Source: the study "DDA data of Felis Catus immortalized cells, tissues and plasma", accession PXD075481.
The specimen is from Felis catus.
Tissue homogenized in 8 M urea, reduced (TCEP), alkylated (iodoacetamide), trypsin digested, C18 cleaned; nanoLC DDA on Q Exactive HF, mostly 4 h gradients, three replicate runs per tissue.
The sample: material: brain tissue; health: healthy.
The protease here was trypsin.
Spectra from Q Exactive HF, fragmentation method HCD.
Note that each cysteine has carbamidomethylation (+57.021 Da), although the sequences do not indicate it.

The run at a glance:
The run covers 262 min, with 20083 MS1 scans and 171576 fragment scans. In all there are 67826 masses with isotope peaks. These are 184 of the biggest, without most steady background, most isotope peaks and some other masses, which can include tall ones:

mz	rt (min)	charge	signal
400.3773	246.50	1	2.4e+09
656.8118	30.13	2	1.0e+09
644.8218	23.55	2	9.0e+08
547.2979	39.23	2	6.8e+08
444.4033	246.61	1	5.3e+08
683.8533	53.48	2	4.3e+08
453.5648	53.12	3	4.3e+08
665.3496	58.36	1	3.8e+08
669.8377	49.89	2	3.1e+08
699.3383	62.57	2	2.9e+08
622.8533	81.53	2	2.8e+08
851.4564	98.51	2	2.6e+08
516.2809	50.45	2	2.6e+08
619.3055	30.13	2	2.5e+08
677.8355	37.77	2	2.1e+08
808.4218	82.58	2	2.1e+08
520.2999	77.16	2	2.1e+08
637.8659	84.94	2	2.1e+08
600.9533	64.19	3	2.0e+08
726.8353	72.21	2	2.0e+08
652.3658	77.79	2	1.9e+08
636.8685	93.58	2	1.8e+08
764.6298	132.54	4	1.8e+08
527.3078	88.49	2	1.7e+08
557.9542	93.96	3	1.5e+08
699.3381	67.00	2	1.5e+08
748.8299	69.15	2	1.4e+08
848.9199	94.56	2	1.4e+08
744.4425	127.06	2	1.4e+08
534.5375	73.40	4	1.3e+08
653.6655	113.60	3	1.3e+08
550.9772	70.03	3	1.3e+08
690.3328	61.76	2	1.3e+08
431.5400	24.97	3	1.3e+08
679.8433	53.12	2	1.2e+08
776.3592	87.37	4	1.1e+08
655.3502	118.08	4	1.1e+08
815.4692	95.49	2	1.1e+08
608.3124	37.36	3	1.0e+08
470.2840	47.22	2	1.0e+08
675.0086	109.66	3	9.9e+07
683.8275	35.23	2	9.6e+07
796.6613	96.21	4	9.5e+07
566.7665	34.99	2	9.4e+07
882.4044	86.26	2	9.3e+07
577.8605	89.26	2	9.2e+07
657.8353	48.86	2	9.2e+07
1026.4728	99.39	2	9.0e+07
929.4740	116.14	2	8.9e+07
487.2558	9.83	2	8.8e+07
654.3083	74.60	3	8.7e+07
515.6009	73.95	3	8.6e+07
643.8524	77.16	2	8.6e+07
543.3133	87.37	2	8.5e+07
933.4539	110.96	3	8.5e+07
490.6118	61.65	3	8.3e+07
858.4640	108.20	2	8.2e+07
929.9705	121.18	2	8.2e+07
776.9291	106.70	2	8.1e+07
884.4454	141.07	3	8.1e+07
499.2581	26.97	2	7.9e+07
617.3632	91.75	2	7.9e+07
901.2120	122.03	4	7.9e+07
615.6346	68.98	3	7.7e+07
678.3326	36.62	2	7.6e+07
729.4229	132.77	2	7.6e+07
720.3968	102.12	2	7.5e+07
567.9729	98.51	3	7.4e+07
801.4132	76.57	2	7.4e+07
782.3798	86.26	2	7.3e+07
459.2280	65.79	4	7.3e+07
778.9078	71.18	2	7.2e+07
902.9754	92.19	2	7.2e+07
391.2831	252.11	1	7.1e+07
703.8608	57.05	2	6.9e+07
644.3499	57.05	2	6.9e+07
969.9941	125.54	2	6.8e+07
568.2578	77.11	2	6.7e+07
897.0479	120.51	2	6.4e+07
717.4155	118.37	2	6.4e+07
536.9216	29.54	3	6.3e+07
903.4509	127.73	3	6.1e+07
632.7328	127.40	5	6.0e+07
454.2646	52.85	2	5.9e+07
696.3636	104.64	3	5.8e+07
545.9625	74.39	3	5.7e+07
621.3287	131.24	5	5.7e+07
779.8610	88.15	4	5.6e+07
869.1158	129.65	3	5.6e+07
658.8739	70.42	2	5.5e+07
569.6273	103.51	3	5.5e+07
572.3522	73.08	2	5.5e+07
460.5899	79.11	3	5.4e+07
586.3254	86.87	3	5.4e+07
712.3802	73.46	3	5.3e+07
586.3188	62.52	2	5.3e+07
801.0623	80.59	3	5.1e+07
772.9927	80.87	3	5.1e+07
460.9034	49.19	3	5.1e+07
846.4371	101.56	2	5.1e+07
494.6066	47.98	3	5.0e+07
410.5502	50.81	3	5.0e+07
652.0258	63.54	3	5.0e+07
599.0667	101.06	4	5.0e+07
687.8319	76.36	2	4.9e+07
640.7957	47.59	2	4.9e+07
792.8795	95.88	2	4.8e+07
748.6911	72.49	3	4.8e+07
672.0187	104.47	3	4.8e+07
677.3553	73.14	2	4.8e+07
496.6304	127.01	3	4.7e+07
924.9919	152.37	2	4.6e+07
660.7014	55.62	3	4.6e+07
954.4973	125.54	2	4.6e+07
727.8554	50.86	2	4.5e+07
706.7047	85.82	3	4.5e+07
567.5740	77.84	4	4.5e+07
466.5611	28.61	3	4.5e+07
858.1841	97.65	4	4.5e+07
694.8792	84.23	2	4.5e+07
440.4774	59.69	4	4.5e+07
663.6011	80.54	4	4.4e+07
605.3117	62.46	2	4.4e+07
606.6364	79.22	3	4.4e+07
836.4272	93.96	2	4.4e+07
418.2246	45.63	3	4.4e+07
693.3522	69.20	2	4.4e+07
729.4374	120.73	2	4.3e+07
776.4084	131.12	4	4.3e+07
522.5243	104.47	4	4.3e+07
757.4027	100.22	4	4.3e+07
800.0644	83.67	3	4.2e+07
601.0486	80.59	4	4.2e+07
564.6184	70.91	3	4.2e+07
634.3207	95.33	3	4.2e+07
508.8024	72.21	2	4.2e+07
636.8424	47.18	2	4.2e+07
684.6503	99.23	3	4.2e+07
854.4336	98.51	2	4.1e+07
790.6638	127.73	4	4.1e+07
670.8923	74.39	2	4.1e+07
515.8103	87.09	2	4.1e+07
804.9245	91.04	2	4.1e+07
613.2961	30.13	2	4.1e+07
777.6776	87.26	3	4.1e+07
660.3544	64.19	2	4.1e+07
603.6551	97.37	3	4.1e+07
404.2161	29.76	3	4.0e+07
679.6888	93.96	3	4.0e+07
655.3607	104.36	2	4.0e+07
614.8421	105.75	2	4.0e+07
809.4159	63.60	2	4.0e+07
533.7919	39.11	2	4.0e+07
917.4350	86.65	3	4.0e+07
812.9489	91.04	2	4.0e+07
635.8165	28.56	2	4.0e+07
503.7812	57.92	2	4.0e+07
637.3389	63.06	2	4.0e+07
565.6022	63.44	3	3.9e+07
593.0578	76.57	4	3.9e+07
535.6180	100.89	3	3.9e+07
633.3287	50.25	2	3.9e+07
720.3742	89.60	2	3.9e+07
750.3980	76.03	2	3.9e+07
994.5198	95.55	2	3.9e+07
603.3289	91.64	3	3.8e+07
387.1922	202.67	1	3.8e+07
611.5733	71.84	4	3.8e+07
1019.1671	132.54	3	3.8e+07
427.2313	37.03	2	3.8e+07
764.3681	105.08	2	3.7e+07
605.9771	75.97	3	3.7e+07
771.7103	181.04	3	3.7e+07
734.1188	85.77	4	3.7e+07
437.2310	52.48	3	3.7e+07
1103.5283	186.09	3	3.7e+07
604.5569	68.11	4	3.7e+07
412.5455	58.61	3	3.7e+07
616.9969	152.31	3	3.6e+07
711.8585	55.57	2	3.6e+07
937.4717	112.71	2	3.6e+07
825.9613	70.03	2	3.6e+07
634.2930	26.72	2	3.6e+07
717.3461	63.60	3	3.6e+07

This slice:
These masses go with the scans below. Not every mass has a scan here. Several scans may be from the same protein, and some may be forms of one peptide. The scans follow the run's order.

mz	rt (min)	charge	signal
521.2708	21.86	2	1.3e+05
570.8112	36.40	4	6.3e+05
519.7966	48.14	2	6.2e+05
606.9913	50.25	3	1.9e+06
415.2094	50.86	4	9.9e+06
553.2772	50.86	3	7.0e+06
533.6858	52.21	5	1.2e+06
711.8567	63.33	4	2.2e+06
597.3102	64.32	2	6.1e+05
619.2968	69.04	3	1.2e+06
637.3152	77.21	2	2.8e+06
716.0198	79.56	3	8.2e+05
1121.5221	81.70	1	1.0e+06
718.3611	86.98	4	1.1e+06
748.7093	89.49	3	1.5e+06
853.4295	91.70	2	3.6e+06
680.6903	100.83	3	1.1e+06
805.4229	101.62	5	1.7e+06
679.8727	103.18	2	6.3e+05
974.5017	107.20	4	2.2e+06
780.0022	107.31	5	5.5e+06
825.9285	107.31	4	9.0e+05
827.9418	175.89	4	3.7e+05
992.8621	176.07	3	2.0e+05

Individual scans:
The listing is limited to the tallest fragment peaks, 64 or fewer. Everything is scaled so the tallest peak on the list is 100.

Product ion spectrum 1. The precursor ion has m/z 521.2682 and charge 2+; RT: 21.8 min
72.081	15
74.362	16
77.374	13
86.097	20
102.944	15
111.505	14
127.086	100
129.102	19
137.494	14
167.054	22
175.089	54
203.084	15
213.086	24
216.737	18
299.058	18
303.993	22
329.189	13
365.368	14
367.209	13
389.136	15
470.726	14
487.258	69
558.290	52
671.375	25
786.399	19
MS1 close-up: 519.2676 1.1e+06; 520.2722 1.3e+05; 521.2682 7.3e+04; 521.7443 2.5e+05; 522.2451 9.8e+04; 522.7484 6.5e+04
Annotated peaks: y3 +PGR at 329.189 | y5 +SA at 487.258 | y6 +A at 558.290 | y7 +L at 671.375 | y8 +D at 786.399 | imm(L/I) at 86.097
Proposed peptide: TGPDLASAPGR
ID confidence: secure, 99%

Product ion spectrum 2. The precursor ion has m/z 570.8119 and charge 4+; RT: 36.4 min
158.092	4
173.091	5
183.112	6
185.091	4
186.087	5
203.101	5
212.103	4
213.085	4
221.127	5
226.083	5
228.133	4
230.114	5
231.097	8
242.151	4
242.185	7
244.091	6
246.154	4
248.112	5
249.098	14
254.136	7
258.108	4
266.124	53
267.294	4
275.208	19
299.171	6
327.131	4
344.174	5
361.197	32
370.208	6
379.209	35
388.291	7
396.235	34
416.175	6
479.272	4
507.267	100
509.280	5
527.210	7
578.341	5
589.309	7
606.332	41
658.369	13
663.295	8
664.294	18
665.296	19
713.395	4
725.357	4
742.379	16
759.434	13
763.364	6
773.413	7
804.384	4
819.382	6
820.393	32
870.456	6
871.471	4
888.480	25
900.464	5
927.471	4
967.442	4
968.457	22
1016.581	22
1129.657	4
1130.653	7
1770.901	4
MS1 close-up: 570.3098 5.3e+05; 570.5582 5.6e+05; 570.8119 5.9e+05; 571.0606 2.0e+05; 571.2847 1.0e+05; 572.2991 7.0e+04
Annotated peaks: y2 +KK at 275.208 | y3 +L at 388.291 | y6 +QNE at 759.434 | y7 +E at 888.480 | y8 +K at 1016.581 | y9 +L at 1129.657 | y11²⁺ +N(+0.98)A at 658.369 | y13²⁺ +TE at 773.413 | b2 +HQ at 266.124 | b3 +L at 379.209 | b4 +Q at 507.267 | b4²⁺ at 254.136 | b5 +V at 606.332 | y7-H2O at 870.456 | b2-H2O at 248.112 | b2-NH3 at 249.098 | b3-H2O at 361.197 | b5-NH3 at 589.309 | a4 at 479.272 | a5 at 578.341 | internal TE-CO at 203.101 | internal QT-H2O at 212.103 | internal TE-H2O at 213.085 | internal NE-H2O at 226.083 | internal QV at 228.133 | internal QT at 230.114 | internal TE at 231.097 | internal QL at 242.151 | internal LK at 242.185 | internal NE at 244.091 | internal EQ at 258.108 | internal QLQ at 370.208 | y9 iso1 at 1130.653
Proposed peptide: HQLQVQTEN(+0.98)ALKEQNELKK picked at isotope +1
ID confidence: favoured, 80%
Next best: HQLQVQTENALKEQNELKK picked at isotope +2 (outside chance, 10%)

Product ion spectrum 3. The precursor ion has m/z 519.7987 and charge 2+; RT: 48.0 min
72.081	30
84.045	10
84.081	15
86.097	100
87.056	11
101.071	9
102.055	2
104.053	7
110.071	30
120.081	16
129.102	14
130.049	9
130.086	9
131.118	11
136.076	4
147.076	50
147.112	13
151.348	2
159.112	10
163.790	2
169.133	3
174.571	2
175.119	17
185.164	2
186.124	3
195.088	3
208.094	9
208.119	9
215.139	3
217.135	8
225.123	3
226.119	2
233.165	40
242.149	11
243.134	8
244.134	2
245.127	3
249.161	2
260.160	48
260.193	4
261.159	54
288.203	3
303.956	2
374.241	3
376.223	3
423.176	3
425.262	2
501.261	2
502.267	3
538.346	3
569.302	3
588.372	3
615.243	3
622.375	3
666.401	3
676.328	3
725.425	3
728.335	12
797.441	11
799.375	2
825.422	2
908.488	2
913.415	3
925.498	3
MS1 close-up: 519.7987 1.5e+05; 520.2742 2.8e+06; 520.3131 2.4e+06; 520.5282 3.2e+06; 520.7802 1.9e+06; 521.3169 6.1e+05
Annotated peaks: y1 +R at 175.119 | y2 +L at 288.203 | y3 +H at 425.262 | y4 +L at 538.346 | y5 +Q at 666.401 | y6 +M at 797.441 | y7 +Q at 925.498 | b2 +LQ at 242.149 | y4-NH3²⁺ at 261.159 | y7-NH3 at 908.488 | b2-NH3 at 225.123 | imm(Q-NH3) at 84.045 | imm(L/I) at 86.097 | imm(Q) at 101.071 | imm(M) at 104.053 | imm(H) at 110.071
Proposed peptide: LQMQLHLR
ID confidence: secure, 99%

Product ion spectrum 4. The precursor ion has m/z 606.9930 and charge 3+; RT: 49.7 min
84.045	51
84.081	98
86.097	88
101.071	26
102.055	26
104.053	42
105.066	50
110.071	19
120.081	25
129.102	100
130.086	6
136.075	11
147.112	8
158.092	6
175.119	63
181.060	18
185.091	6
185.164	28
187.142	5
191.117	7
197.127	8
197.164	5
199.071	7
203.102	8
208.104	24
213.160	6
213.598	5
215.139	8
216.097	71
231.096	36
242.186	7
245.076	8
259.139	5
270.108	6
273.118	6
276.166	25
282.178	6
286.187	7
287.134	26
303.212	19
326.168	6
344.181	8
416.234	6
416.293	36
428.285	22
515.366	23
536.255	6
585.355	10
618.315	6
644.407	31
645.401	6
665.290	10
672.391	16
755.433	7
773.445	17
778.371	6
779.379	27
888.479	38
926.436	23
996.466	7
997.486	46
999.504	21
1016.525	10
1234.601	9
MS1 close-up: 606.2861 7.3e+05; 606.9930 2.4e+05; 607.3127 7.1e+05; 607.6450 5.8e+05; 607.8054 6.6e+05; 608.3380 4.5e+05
Annotated peaks: y1 +R at 175.119 | y2 +K at 303.212 | y3 +I at 416.293 | y4 +V at 515.366 | y5 +E at 644.407 | y6 +E at 773.445 | y7 +D at 888.479 | y8 +Q at 1016.525 | y10 +SM at 1234.601 | b2 +KL at 242.186 | b5 +TEL at 585.355 | b6 +S at 672.391 | y1-NH3 at 158.092 | y2-NH3 at 286.187 | y6-H2O at 755.433 | y8-NH3 at 999.504 | internal LTE-H2O at 326.168 | internal LTE at 344.181 | imm(E-H2O) at 84.045 | imm(K-NH3) at 84.081 | imm(L/I) at 86.097 | imm(Q) at 101.071 | imm(E) at 102.055 | imm(M) at 104.053
Proposed peptide: KLTELSMQDEEVIKR
ID confidence: secure, 99%

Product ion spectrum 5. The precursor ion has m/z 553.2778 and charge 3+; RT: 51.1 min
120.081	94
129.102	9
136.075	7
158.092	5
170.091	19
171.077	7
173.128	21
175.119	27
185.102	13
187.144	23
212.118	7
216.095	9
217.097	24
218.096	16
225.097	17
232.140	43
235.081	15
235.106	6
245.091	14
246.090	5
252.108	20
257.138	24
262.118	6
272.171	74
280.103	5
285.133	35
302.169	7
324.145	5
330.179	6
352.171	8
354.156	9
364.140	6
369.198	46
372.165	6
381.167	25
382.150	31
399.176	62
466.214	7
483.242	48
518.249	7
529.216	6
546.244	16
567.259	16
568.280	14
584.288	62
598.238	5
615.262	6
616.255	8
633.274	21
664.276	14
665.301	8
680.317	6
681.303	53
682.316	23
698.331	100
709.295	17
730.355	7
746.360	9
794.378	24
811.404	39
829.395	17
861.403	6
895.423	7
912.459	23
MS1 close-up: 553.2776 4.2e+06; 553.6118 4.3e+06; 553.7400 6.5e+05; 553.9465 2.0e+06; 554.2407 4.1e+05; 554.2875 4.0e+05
Annotated peaks: y1 +R at 175.119 | y2 +G at 232.140 | y3 +H at 369.198 | y3²⁺ at 185.102 | y4 +N at 483.242 | y5 +T at 584.288 | y6 +N at 698.331 | y8 +TL at 912.459 | b2 +FN at 262.118 | b3 +H at 399.176 | b4 +F at 546.244 | b5 +S at 633.274 | b6 +L at 746.360 | y1-NH3 at 158.092 | y3-NH3 at 352.171 | y4-NH3 at 466.214 | y5-NH3 at 567.259 | y6-H2O at 680.317 | y6-NH3 at 681.303 | y7-NH3 at 794.378 | b2-NH3 at 245.091 | b3-H2O at 381.167 | b3-NH3 at 382.150 | b4-NH3 at 529.216 | b5-H2O at 615.262 | b5-NH3 at 616.255 | b7-H2O at 829.395 | a4 at 518.249 | internal NT at 216.095 | internal FS-H2O at 217.097 | internal FS at 235.106 | internal NH at 252.108 | internal HF-CO at 257.138 | internal HF at 285.133 | internal SLT at 302.169 | internal HFS-H2O at 354.156 | internal HFS at 372.165 | imm(F) at 120.081
Proposed peptide: FNHFSLTLNTNHGR
ID confidence: secure, 99%

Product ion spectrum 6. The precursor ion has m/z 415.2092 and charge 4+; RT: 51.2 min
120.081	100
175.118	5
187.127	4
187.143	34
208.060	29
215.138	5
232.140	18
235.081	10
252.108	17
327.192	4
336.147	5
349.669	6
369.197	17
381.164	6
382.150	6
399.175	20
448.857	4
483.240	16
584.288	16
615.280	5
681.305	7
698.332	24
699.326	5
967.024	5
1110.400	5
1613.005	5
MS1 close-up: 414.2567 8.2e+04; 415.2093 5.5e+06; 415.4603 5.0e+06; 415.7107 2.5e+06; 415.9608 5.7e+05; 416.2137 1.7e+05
Same neutral mass as scan 5, at another charge and at about the same time. The peaks in common include scan 5's b3, y1, y2, y3, y4, y5 and y6.
Annotated peaks: y1 +R at 175.118 | y2 +G at 232.140 | y3 +H at 369.197 | y4 +N at 483.240 | y5 +T at 584.288 | y6 +N at 698.332 | y6²⁺ at 349.669 | b3 +FNH at 399.175 | y6-NH3 at 681.305 | b3-H2O at 381.164 | b3-NH3 at 382.150 | internal LT-CO at 187.143 | internal LT at 215.138 | internal NH at 252.108 | imm(F) at 120.081
Proposed peptide: FNHFSLTLNTNHGR
ID confidence: secure, 99%

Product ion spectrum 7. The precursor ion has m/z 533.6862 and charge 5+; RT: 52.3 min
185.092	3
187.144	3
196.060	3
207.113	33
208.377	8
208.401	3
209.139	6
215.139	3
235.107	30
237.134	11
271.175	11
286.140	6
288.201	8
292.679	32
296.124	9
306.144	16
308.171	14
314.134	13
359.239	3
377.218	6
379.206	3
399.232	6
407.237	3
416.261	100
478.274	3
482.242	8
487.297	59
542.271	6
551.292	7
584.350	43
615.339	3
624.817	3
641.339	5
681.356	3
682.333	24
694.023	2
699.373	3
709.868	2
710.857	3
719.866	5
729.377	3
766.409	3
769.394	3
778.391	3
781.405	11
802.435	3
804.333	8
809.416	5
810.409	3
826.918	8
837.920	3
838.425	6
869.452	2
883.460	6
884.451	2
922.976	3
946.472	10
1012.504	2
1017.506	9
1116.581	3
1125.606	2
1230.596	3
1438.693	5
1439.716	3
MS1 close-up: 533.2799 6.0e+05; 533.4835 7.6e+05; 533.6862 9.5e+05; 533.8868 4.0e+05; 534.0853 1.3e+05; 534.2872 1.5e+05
Annotated peaks: y2 +LR at 288.201 | y3 +A at 359.239 | y4 +G at 416.261 | y5 +A at 487.297 | y6 +P at 584.350 | y6²⁺ at 292.679 | y7 +D at 699.373 | b2 +YA at 235.107 | b3 +A at 306.144 | b5 +VH at 542.271 | b6 +V at 641.339 | b7 +H at 778.391 | b9²⁺ +AN at 482.242 | b15²⁺ at 826.918 | b16²⁺ +L at 883.460 | y2-NH3 at 271.175 | y4-NH3 at 399.232 | b17-H2O²⁺ at 922.976 | a2 at 207.113 | internal VH-CO at 209.139 | internal VH at 237.134 | internal PTD-H2O at 296.124 | internal AVH at 308.171 | internal PTD at 314.134 | internal AAVH at 379.206 | internal AVHV at 407.237
Proposed peptide: YAAVHVHANVAHRPELPTDPAGALR picked at isotope +2
ID confidence: secure, 99%

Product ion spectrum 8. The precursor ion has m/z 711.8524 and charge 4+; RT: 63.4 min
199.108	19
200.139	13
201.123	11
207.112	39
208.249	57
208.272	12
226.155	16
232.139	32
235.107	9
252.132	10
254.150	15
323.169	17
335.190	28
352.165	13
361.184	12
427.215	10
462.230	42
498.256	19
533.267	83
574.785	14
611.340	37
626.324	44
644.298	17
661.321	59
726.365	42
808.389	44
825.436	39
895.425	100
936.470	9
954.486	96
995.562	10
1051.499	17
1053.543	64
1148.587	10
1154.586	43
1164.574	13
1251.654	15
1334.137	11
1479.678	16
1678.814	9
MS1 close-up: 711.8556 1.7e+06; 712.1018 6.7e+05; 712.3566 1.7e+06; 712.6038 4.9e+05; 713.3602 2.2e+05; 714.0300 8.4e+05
Annotated peaks: y2 +GR at 232.139 | y3 +E at 361.184 | y4 +T at 462.230 | y5 +A at 533.267 | y6 +Q at 661.321 | y7 +F at 808.389 | y8 +S at 895.425 | y10 +GV at 1051.499 | y11²⁺ +P at 574.785 | b2 +AK at 200.139 | b13 at 1251.654 | y6-NH3 at 644.298 | b17-H2O at 1678.814 | internal TV at 201.123 | internal SF-CO at 207.112 | internal KP at 226.155 | internal SF at 235.107 | internal PGV at 254.150
Proposed peptide: AKPATVLTTHSSGWDGSPGVSFQATEGR
ID confidence: probable, 90%

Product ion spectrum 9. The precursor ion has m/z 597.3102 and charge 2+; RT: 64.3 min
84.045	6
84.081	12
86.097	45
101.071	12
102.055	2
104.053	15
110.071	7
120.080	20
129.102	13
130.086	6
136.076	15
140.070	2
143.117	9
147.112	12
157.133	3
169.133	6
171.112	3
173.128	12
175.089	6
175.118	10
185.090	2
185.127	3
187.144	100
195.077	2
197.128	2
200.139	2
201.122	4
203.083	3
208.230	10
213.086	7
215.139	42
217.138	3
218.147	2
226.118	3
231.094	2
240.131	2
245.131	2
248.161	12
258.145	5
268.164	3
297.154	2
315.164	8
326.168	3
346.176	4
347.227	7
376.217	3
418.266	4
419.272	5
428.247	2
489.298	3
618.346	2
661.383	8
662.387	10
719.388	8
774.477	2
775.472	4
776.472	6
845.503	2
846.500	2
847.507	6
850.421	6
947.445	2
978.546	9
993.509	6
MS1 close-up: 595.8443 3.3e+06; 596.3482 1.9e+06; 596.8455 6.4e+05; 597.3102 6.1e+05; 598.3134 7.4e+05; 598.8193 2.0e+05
Annotated peaks: y1 +K at 147.112 | y2 +A at 218.147 | y4 +SA at 376.217 | y5 +L at 489.298 | y6 +E at 618.346 | y7 +T at 719.388 | y8 +M at 850.421 | b2 +ET at 231.094 | y1-H2O at 129.102 | y1-NH3 at 130.086 | y2-H2O at 200.139 | y2-NH3 at 201.122 | b2-H2O at 213.086 | b3-H2O at 326.168 | a1 at 102.055 | imm(E-H2O) at 84.045 | imm(K-NH3) at 84.081 | imm(L/I) at 86.097 | imm(M) at 104.053
Proposed peptide: ETLMTELSAAK
ID confidence: secure, 99%
Probable second peptide in the scan: TLMALGSVAVTK (2+), giving b2 at 215.139 | b3 at 346.176 | y3 at 347.227 | y7 at 661.383 | y9 at 845.503

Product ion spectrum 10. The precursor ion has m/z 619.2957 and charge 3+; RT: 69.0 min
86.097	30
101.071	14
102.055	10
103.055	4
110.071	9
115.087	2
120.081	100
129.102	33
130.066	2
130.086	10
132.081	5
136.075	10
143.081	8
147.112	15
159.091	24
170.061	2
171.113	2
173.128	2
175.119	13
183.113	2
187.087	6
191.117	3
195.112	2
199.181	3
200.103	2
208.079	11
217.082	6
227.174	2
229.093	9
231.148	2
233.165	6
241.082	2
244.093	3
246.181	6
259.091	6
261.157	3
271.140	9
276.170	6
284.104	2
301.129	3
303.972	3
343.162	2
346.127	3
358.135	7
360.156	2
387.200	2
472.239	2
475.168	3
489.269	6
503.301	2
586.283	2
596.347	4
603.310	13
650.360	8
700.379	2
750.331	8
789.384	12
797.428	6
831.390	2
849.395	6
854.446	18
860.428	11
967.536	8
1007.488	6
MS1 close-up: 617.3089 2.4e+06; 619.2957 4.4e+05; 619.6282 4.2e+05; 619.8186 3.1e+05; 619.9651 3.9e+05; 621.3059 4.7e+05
Annotated peaks: y1 +K at 147.112 | y2 +V at 246.181 | y4 +NE at 489.269 | y5 +N at 603.310 | y6 +W at 789.384 | y7 +A at 860.428 | y8 +F at 1007.488 | b2 +FK at 276.170 | b6 at 750.331 | b7 +V at 849.395 | y1-H2O at 129.102 | y1-NH3 at 130.086 | y4-NH3 at 472.239 | y5-NH3 at 586.283 | b7-H2O at 831.390 | internal SE at 217.082 | internal NN at 229.093 | internal EE-H2O at 241.082 | internal NE at 244.093 | internal EE at 259.091 | internal WN at 301.129 | internal NEV at 343.162 | internal SEE at 346.127 | internal NNE at 358.135 | internal SEEE at 475.168 | imm(E) at 102.055 | imm(F) at 120.081 | imm(W) at 159.091
Proposed peptide: FKSEEEVFAWNNEVK
ID confidence: secure, 99%

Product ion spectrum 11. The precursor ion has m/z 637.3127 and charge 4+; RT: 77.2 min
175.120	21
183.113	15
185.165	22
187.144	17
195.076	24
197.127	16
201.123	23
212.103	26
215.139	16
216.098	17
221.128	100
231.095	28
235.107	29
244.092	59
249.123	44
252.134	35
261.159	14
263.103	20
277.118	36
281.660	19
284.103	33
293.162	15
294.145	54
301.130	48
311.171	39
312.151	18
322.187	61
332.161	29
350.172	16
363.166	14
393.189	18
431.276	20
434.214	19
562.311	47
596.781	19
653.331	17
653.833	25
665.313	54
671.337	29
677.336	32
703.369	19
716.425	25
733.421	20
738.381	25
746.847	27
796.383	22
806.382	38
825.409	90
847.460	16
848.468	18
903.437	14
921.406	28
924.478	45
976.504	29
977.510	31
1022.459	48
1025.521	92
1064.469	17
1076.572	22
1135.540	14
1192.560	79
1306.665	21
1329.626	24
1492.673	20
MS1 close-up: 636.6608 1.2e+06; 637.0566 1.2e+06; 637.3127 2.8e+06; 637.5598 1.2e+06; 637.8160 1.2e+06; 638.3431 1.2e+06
Annotated peaks: y3 +QRK at 431.276 | y4 +M at 562.311 | y4²⁺ at 281.660 | y5 +D at 677.336 | y6 +E at 806.382 | y7 +D at 921.406 | y8 +T at 1022.459 | y9 +I at 1135.540 | y10 +G at 1192.560 | y10²⁺ at 596.781 | y11 +H at 1329.626 | y11²⁺ at 665.313 | y12 +Y at 1492.673 | y12²⁺ at 746.847 | y13²⁺ +V at 796.383 | y15²⁺ +TL at 903.437 | b2 +NP at 212.103 | b3 +V at 311.171 | b2-NH3 at 195.076 | b3-H2O at 293.162 | b3-NH3 at 294.145
Proposed peptide: NPVWNETLVYHGITDEDMQRK picked at isotope +1
ID confidence: probable, 95%

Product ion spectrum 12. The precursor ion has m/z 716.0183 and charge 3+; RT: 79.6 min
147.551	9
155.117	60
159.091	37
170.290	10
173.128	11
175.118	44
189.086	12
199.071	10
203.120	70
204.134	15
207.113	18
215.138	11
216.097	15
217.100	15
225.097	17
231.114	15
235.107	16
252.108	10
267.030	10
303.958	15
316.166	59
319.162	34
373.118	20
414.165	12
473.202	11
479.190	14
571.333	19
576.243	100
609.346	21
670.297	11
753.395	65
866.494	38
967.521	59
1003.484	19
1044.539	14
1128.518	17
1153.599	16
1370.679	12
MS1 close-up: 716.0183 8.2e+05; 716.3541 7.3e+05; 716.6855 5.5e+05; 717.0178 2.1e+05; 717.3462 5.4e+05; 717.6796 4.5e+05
Annotated peaks: y1 +R at 175.118 | y5 at 609.346 | y7 +GS at 753.395 | y8 +L at 866.494 | y9 +T at 967.521 | y10 +W at 1153.599 | b2 +FS at 235.107 | b2-H2O at 217.100 | b3-H2O at 316.166 | a2 at 207.113 | internal ST at 189.086 | internal TL at 215.138 | internal HS at 225.097 | imm(W) at 159.091
Proposed peptide: FSVVSTQDEWTLGSPHSLR
ID confidence: probable, 90%

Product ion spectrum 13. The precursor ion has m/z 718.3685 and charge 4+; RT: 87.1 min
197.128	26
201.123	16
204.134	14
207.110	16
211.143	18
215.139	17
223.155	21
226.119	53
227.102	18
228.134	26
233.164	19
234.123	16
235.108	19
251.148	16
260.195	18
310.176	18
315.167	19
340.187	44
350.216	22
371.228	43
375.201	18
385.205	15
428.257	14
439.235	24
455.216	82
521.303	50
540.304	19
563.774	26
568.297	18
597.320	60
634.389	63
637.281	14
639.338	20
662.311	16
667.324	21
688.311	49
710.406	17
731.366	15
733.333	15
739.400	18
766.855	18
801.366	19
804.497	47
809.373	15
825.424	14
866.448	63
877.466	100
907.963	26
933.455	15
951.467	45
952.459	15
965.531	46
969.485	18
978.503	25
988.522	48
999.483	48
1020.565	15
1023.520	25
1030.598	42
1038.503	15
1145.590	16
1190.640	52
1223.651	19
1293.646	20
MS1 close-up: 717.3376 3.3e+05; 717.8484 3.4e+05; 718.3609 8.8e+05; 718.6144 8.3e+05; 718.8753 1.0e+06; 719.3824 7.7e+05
Annotated peaks: y2 +IK at 260.195 | y3²⁺ +F at 204.134 | y4 +N at 521.303 | y5 +I at 634.389 | y7 +GL at 804.497 | y9 +TN(+0.98) at 1020.565 | y12 +DAS at 1293.646 | y17²⁺ at 907.963 | y18²⁺ +S at 951.467 | y20²⁺ +GS at 1023.520 | b3 +KIE at 371.228 | b5 +PE at 597.320 | b6 +L at 710.406 | b7 +D at 825.424 | b9 +GS at 969.485 | b9-NH3 at 952.459 | b10-H2O at 1038.503 | internal IEP at 340.187 | internal INF at 375.201 | internal SPVT at 385.205
Proposed peptide: KIEPELDGSSPVTSHDASTN(+0.98)GLINFIK
ID confidence: probable, 95%

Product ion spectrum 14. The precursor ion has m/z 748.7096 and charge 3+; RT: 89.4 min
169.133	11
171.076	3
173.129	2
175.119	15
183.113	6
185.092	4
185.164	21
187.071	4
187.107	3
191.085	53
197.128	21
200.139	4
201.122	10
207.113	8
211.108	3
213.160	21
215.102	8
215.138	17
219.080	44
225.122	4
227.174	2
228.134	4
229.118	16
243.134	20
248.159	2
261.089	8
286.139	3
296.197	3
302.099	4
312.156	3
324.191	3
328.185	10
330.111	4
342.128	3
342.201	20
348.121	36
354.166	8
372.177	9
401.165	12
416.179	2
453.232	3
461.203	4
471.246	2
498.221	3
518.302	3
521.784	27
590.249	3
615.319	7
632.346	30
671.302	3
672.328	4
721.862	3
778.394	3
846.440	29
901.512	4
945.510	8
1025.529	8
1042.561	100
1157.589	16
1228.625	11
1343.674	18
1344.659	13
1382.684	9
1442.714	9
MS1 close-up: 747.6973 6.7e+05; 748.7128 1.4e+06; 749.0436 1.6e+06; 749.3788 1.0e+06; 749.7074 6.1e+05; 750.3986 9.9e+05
Annotated peaks: y1 +R at 175.119 | y4 +SQK at 518.302 | y5 +N at 632.346 | y7 +VD at 846.440 | y8 +V at 945.510 | y9 +P at 1042.561 | y9²⁺ at 521.784 | y10 +D at 1157.589 | y11 +A at 1228.625 | y12²⁺ +D at 672.328 | y13 +V at 1442.714 | y13²⁺ at 721.862 | b2 +SM at 219.080 | b3 +E at 348.121 | b4 +I at 461.203 | b5 +E at 590.249 | y5-NH3 at 615.319 | y9-NH3 at 1025.529 | b3-H2O at 330.111 | b6-H2O at 671.302 | a2 at 191.085 | internal PV-CO at 169.133 | internal VL-CO at 185.164 | internal DA at 187.071 | internal VD-CO at 187.107 | internal PV at 197.128 | internal EV-CO at 201.122 | internal EV-H2O at 211.108 | internal VL at 213.160 | internal VD at 215.102 | internal EI-CO at 215.138 | internal EI-H2O at 225.122 | internal EV at 229.118 | internal EI at 243.134 | internal ME at 261.089 | internal VDA at 286.139 | internal PVV at 296.197 | internal DAD at 302.099 | internal DPV at 312.156 | internal IEV-H2O at 324.191 | internal LVD at 328.185 | internal IEV at 342.201 | internal EIE-H2O at 354.166 | internal EIE at 372.177 | internal VDAD at 401.165 | internal VDNS at 416.179 | internal EIEV at 471.246
Proposed peptide: SMEIEVLVDADPVVDNSQKR
ID confidence: secure, 99%

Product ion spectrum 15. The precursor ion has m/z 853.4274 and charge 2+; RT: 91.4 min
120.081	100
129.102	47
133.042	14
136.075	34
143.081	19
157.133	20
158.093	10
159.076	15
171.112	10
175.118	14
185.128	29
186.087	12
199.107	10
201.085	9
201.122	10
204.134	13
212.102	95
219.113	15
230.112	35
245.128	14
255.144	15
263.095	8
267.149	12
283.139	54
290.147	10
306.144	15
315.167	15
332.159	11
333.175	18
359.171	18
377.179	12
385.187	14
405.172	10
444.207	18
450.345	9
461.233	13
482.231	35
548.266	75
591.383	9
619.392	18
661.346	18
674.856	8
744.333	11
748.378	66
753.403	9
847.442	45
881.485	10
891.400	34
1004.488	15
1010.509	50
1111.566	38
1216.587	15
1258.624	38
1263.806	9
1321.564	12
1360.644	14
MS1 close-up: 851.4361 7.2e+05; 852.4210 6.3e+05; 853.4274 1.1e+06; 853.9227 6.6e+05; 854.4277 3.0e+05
Annotated peaks: y2 +GK at 204.134 | y3 +E at 333.175 | y4 +Q at 461.233 | y5 +S at 548.266 | y6 +L at 661.346 | y7 +S at 748.378 | y8 +V at 847.442 | y9 +Y at 1010.509 | y10 +T at 1111.566 | y11 +F at 1258.624 | b2 +AA at 143.081 | b3 +S at 230.112 | y1-H2O at 129.102 | y3-H2O at 315.167 | y4-NH3 at 444.207 | b3-H2O at 212.102 | b4-H2O at 283.139 | internal AS at 159.076 | internal SL at 201.122 | internal AF at 219.113 | internal SAF at 306.144 | internal ASAF at 377.179 | imm(F) at 120.081 | imm(Y) at 136.075
Proposed peptide: AASAFFTYVSLSQEGK
ID confidence: secure, 99%
Probable second peptide in the scan: NACGSGYDFDVFVVR (2+), giving y1 at 175.118 | b2 at 186.087 | y5 at 619.392 | y7 at 881.485 | y10 at 1216.587 | y12 at 1360.644

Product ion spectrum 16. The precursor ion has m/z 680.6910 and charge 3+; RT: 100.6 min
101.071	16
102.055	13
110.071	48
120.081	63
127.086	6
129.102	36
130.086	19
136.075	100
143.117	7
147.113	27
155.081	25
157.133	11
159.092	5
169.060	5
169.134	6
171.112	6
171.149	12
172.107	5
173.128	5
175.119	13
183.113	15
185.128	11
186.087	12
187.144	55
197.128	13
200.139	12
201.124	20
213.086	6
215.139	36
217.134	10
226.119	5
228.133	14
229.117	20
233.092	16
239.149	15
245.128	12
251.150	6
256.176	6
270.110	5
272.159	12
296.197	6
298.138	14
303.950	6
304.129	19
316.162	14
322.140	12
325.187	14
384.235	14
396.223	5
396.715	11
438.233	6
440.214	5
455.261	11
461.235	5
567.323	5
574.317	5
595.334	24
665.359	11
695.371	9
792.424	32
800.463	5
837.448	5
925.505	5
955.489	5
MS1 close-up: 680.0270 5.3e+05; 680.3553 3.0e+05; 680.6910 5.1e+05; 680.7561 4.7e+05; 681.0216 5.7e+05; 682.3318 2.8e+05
Annotated peaks: y1 +K at 147.113 | y7 at 695.371 | y8 +P at 792.424 | y8²⁺ at 396.715 | y9 +Y at 955.489 | b2 +LS at 201.124 | y1-H2O at 129.102 | y1-NH3 at 130.086 | b2-H2O at 183.113 | b3-H2O at 296.197 | a2 at 173.128 | internal PGA at 226.119 | internal GDP at 270.110 | internal SLA at 272.159 | imm(F) at 120.081 | imm(Y) at 136.075
Proposed peptide: LSLAAAAGDPFAYPGASGLYK
ID confidence: probable, 90%

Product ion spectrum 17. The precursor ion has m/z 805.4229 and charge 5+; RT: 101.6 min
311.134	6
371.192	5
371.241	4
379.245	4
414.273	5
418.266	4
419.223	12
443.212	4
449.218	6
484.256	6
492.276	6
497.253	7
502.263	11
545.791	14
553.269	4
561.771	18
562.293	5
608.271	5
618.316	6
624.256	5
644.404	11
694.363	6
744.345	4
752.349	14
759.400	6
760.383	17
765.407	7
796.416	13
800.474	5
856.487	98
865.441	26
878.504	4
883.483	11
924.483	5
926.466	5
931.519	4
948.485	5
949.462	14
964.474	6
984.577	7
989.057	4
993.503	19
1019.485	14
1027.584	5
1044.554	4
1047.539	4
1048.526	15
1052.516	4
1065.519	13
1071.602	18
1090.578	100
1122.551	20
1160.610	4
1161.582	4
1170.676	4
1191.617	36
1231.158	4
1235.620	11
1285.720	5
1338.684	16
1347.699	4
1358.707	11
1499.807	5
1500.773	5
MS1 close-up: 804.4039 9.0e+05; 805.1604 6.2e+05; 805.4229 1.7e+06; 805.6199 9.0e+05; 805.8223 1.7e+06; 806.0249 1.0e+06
Annotated peaks: y6 at 644.404 | y8 +PD at 856.487 | y9 +K at 984.577 | y10 +S at 1071.602 | y11 +V at 1170.676 | y12 +D at 1285.720 | y14 +DV at 1499.807 | y18²⁺ at 989.057 | y22²⁺ at 1231.158 | b3 +KLH at 379.245 | b6 +DEE at 752.349 | b7 +I at 865.441 | b8 +Q at 993.503 | b8²⁺ at 497.253 | b9 +E at 1122.551 | b9²⁺ at 561.771 | b10 +L at 1235.620 | b10²⁺ at 618.316 | y19-NH3²⁺ at 1044.554 | b9-NH3²⁺ at 553.269 | internal EIQ at 371.192 | internal IDVD at 443.212
Proposed peptide: KLHDEEIQELQAQIQDQHVQIDVDVSKPDLTAALR
ID confidence: probable, 90%

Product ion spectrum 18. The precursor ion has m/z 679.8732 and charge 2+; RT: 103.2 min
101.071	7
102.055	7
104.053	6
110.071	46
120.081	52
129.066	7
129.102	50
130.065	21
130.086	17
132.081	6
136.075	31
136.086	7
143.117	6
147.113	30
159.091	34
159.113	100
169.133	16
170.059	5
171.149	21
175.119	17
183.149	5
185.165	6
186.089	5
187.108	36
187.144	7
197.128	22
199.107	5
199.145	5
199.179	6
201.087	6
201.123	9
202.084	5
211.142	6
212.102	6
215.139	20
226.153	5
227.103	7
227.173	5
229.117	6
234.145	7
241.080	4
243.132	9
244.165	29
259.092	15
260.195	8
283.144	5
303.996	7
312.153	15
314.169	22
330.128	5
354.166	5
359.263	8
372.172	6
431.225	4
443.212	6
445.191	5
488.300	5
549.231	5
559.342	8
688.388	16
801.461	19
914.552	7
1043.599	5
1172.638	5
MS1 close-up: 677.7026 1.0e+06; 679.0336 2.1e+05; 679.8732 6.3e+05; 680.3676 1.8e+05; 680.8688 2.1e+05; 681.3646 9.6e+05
Annotated peaks: y1 +K at 147.113 | y2 +L at 260.195 | y3 +V at 359.263 | y4 +E at 488.300 | y5 +A at 559.342 | y6 +E at 688.388 | y7 +L at 801.461 | y8 +L at 914.552 | y9 +E at 1043.599 | y10 +E at 1172.638 | b2 +SV at 187.108 | b4 +EE at 445.191 | y1-H2O at 129.102 | y1-NH3 at 130.086 | a2 at 159.113 | internal LEA at 314.169 | internal EAE at 330.128 | internal LEAE at 443.212 | imm(E) at 102.055
Proposed peptide: SVEELLEAEVLK
ID confidence: secure, 99%

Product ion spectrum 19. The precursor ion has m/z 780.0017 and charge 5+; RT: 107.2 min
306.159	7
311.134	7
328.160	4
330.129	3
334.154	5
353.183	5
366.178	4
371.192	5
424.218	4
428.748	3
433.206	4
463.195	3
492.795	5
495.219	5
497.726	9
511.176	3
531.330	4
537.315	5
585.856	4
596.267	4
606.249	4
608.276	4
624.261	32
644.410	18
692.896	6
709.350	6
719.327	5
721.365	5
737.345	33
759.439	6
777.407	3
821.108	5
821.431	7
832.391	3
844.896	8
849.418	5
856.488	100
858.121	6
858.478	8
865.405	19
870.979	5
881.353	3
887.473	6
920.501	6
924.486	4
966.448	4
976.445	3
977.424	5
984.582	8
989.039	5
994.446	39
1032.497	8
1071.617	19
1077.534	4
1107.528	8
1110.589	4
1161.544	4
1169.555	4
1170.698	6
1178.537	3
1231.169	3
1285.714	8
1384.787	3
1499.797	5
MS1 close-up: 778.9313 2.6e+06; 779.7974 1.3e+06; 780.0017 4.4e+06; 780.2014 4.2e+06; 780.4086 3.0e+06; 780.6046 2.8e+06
Annotated peaks: y5 at 531.330 | y6 +L at 644.410 | y7 +D at 759.439 | y8 +P at 856.488 | y8²⁺ at 428.748 | y9 +K at 984.582 | y9²⁺ at 492.795 | y10 +S at 1071.617 | y11 +V at 1170.698 | y11²⁺ at 585.856 | y12 +D at 1285.714 | y13 +V at 1384.787 | y13²⁺ at 692.896 | y14 +D at 1499.797 | y16²⁺ +QI at 870.979 | y17²⁺ +V at 920.501 | y18²⁺ +H at 989.039 | y20²⁺ +DQ at 1110.589 | y22²⁺ +IQ at 1231.169 | y22³⁺ at 821.108 | y24³⁺ +AQ at 887.473 | b3 +LHD at 366.178 | b4 +E at 495.219 | b5 +E at 624.261 | b6 +I at 737.345 | b7 +Q at 865.405 | b7²⁺ at 433.206 | b8 +E at 994.446 | b8²⁺ at 497.726 | b9 +L at 1107.528 | b5-H2O at 606.249 | b6-H2O at 719.327 | b8-H2O at 976.445 | b8-NH3 at 977.424 | a5 at 596.267 | a6 at 709.350 | a8 at 966.448 | internal QAQ at 328.160 | internal DVD at 330.129 | internal EIQ-H2O at 353.183 | internal EIQ at 371.192 | internal HDEE at 511.176
Proposed peptide: LHDEEIQELQAQIQDQHVQIDVDVSKPDLTAALR picked at isotope +1
ID confidence: probable, 85%
Next best: LHDEEIQELQAQ(+0.98)IQDQHVQIDVDVSKPDLTAALR (outside chance, 5%)

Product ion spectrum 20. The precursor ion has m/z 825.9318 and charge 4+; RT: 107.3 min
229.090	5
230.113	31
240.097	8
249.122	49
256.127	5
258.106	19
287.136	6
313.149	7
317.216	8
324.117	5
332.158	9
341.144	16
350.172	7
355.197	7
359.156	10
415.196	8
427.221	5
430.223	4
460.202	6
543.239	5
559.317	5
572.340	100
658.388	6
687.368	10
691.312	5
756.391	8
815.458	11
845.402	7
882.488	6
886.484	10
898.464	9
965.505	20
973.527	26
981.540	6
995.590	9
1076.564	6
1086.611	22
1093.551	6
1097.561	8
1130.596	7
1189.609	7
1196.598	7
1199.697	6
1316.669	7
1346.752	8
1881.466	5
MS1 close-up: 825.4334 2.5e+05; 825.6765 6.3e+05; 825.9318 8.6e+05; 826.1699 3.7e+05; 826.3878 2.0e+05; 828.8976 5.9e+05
Annotated peaks: y3 +VAK at 317.216 | y6 +PSA at 572.340 | y7 +D at 687.368 | y8 +K at 815.458 | y9 +A at 886.484 | y10 +S at 973.527 | y11 +L at 1086.611 | y12 +L at 1199.697 | y13 +F at 1346.752 | y18²⁺ at 981.540 | b2 +TF at 249.122 | b3 +T at 350.172 | b3-H2O at 332.158 | internal TQ at 230.113 | internal QE-H2O at 240.097 | internal PSA at 256.127 | internal QE at 258.106 | internal TNA at 287.136 | internal TQE-H2O at 341.144 | internal PSAV at 355.197 | internal TQE at 359.156 | internal TTQE at 460.202
Proposed peptide: TFTTQETITNAETAKEWFLLSAKDPSAVAK picked at isotope +2
ID confidence: uncertain, 55%
Next best: TFTTQETITN(+0.98)AETAKEWFLLSAKDPSAVAK picked at isotope +1 (outside chance, 35%)

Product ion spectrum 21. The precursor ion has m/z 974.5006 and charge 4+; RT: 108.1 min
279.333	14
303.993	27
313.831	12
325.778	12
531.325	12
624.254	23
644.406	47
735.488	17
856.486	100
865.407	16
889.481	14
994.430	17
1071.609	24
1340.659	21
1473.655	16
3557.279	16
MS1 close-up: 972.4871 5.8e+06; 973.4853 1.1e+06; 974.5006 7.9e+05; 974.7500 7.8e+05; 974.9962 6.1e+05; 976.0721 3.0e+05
Compared with scan 17, this peptide measures about 128.10 Da lighter. Shared peaks include scan 17's y6, y8 and y10. Moved by the same mass: scan 17's b6 to 624.254 (b5 here), b8 to 865.407 (b7 here), b9 to 994.430 (b8 here).
Annotated peaks: y5 at 531.325 | y6 +L at 644.406 | y8 +PD at 856.486 | y10 +SK at 1071.609 | b5 at 624.254 | b7 +IQ at 865.407 | b8 +E at 994.430
Proposed peptide: LHDEEIQELQAQIQDQHVQIDVDVSKPDLTAALR
ID confidence: uncertain, 60%

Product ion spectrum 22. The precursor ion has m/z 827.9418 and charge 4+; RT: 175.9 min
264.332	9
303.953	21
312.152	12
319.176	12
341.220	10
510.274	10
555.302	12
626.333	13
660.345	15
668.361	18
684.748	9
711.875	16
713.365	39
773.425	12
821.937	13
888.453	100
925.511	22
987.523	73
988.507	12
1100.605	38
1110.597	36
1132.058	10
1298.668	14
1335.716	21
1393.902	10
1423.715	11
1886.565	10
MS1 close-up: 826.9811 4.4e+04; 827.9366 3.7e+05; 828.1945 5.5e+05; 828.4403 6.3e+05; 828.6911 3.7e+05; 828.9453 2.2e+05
Annotated peaks: y3 +SGR at 319.176 | y5 +HV at 555.302 | y6 +A at 626.333 | y7 +S at 713.365 | y9 +VL at 925.511 | y11 +GQ at 1110.597 | y13 +PQ at 1335.716 | y13²⁺ at 668.361 | y14²⁺ +S at 711.875 | b5 at 660.345 | b6 +L at 773.425 | b7 +D at 888.453 | b8 +V at 987.523 | b9 +L at 1100.605 | b14²⁺ at 821.937 | b23²⁺ at 1298.668 | y19-NH3²⁺ at 988.507 | internal NLL at 341.220
Proposed peptide: RNELFLDVLESVNLLMSPQGQVLSAHVSGR
ID confidence: probable, 90%

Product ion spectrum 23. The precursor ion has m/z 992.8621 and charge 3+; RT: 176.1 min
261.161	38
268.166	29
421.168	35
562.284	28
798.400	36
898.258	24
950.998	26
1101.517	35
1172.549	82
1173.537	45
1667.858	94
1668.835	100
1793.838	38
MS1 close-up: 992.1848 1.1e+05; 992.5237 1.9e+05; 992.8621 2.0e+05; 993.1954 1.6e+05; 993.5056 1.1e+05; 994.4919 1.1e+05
Annotated peaks: y8 at 798.400 | y11 +DST at 1101.517 | y12 +A at 1172.549 | y17 at 1667.858 | b5 at 562.284 | b3-H2O at 268.166
Proposed peptide: LTAFELVYEQIPATLIADSTAAAAMAHR picked at isotope +2
ID confidence: uncertain, 60%

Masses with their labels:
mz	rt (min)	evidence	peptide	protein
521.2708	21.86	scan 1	TGPDLASAPGR	RPH3A
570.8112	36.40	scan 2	HQLQVQTEN(+0.98)ALKEQNELKK picked at isotope +1 (uncertain)	EEA1
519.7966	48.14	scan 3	LQMQLHLR	SRCIN1
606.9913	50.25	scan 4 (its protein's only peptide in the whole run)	KLTELSMQDEEVIKR	TIMM10 (rests on one peptide)
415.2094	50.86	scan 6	FNHFSLTLNTNHGR	GPI
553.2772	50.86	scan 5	FNHFSLTLNTNHGR	GPI
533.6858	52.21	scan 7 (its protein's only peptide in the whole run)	YAAVHVHANVAHRPELPTDPAGALR picked at isotope +2	PPM1F (rests on one peptide)
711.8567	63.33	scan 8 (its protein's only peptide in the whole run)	AKPATVLTTHSSGWDGSPGVSFQATEGR	MAP6D1 (rests on one peptide)
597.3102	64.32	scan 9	ETLMTELSAAK	EEA1
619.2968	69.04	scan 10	FKSEEEVFAWNNEVK	ALDH7A1
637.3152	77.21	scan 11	NPVWNETLVYHGITDEDMQRK picked at isotope +1	RPH3A
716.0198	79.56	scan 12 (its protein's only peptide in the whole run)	FSVVSTQDEWTLGSPHSLR	WNK2 (rests on one peptide)
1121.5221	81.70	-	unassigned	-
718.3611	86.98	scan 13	KIEPELDGSSPVTSHDASTN(+0.98)GLINFIK	GPI
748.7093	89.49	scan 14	SMEIEVLVDADPVVDNSQKR	ACOT7
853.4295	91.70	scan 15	AASAFFTYVSLSQEGK	ACOT7
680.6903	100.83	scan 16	LSLAAAAGDPFAYPGASGLYK	SRCIN1
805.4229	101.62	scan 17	KLHDEEIQELQAQIQDQHVQIDVDVSKPDLTAALR	VIM
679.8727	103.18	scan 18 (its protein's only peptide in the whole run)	SVEELLEAEVLK	KTN1 (rests on one peptide)
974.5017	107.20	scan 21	LHDEEIQELQAQIQDQHVQIDVDVSKPDLTAALR (uncertain)	VIM, if the peptide is right
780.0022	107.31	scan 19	LHDEEIQELQAQIQDQHVQIDVDVSKPDLTAALR picked at isotope +1	VIM
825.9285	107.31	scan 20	TFTTQETITNAETAKEWFLLSAKDPSAVAK picked at isotope +2 (uncertain)	GPI
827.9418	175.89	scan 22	RNELFLDVLESVNLLMSPQGQVLSAHVSGR	AP2M1
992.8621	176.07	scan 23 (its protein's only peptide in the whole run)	LTAFELVYEQIPATLIADSTAAAAMAHR picked at isotope +2 (uncertain)	MRI1, if the peptide is right (rests on one peptide)

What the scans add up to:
- Scans 1 and 11: 2 peptides of Rabphilin 3A (RPH3A, A0ABI7YCX7). These scans cover residues 231-241 and 477-497 of its 822 residues.
- Scans 2 and 9: 2 peptides of Early endosome antigen 1 (EEA1, A0ABI7XHW7). These scans cover residues 856-866 and 906-924 of its 1418 residues.
- Scans 3 and 16: 2 peptides of SRC kinase signaling inhibitor 1 (SRCIN1, A0ABI7YIY5). These scans cover residues 578-598 and 817-824 of its 1587 residues.
- Scans 5, 6, 13 and 20: 3 peptides of Glucose-6-phosphate isomerase (GPI, A0ABI7XMM7). These scans cover residues 117-130, 292-321 and 604-630 of its 638 residues.
- Scans 14 and 15: 2 peptides of HotDog ACOT-type domain-containing protein (ACOT7, A0ABI8AFG7). These scans cover residues 342-361 and 364-379 of its 419 residues.
- Scans 17 and 19: 2 peptides of Vimentin (VIM, A0ABI7YXG4). These scans cover residues 236-270 of its 466 residues. Scan 21 may belong here too.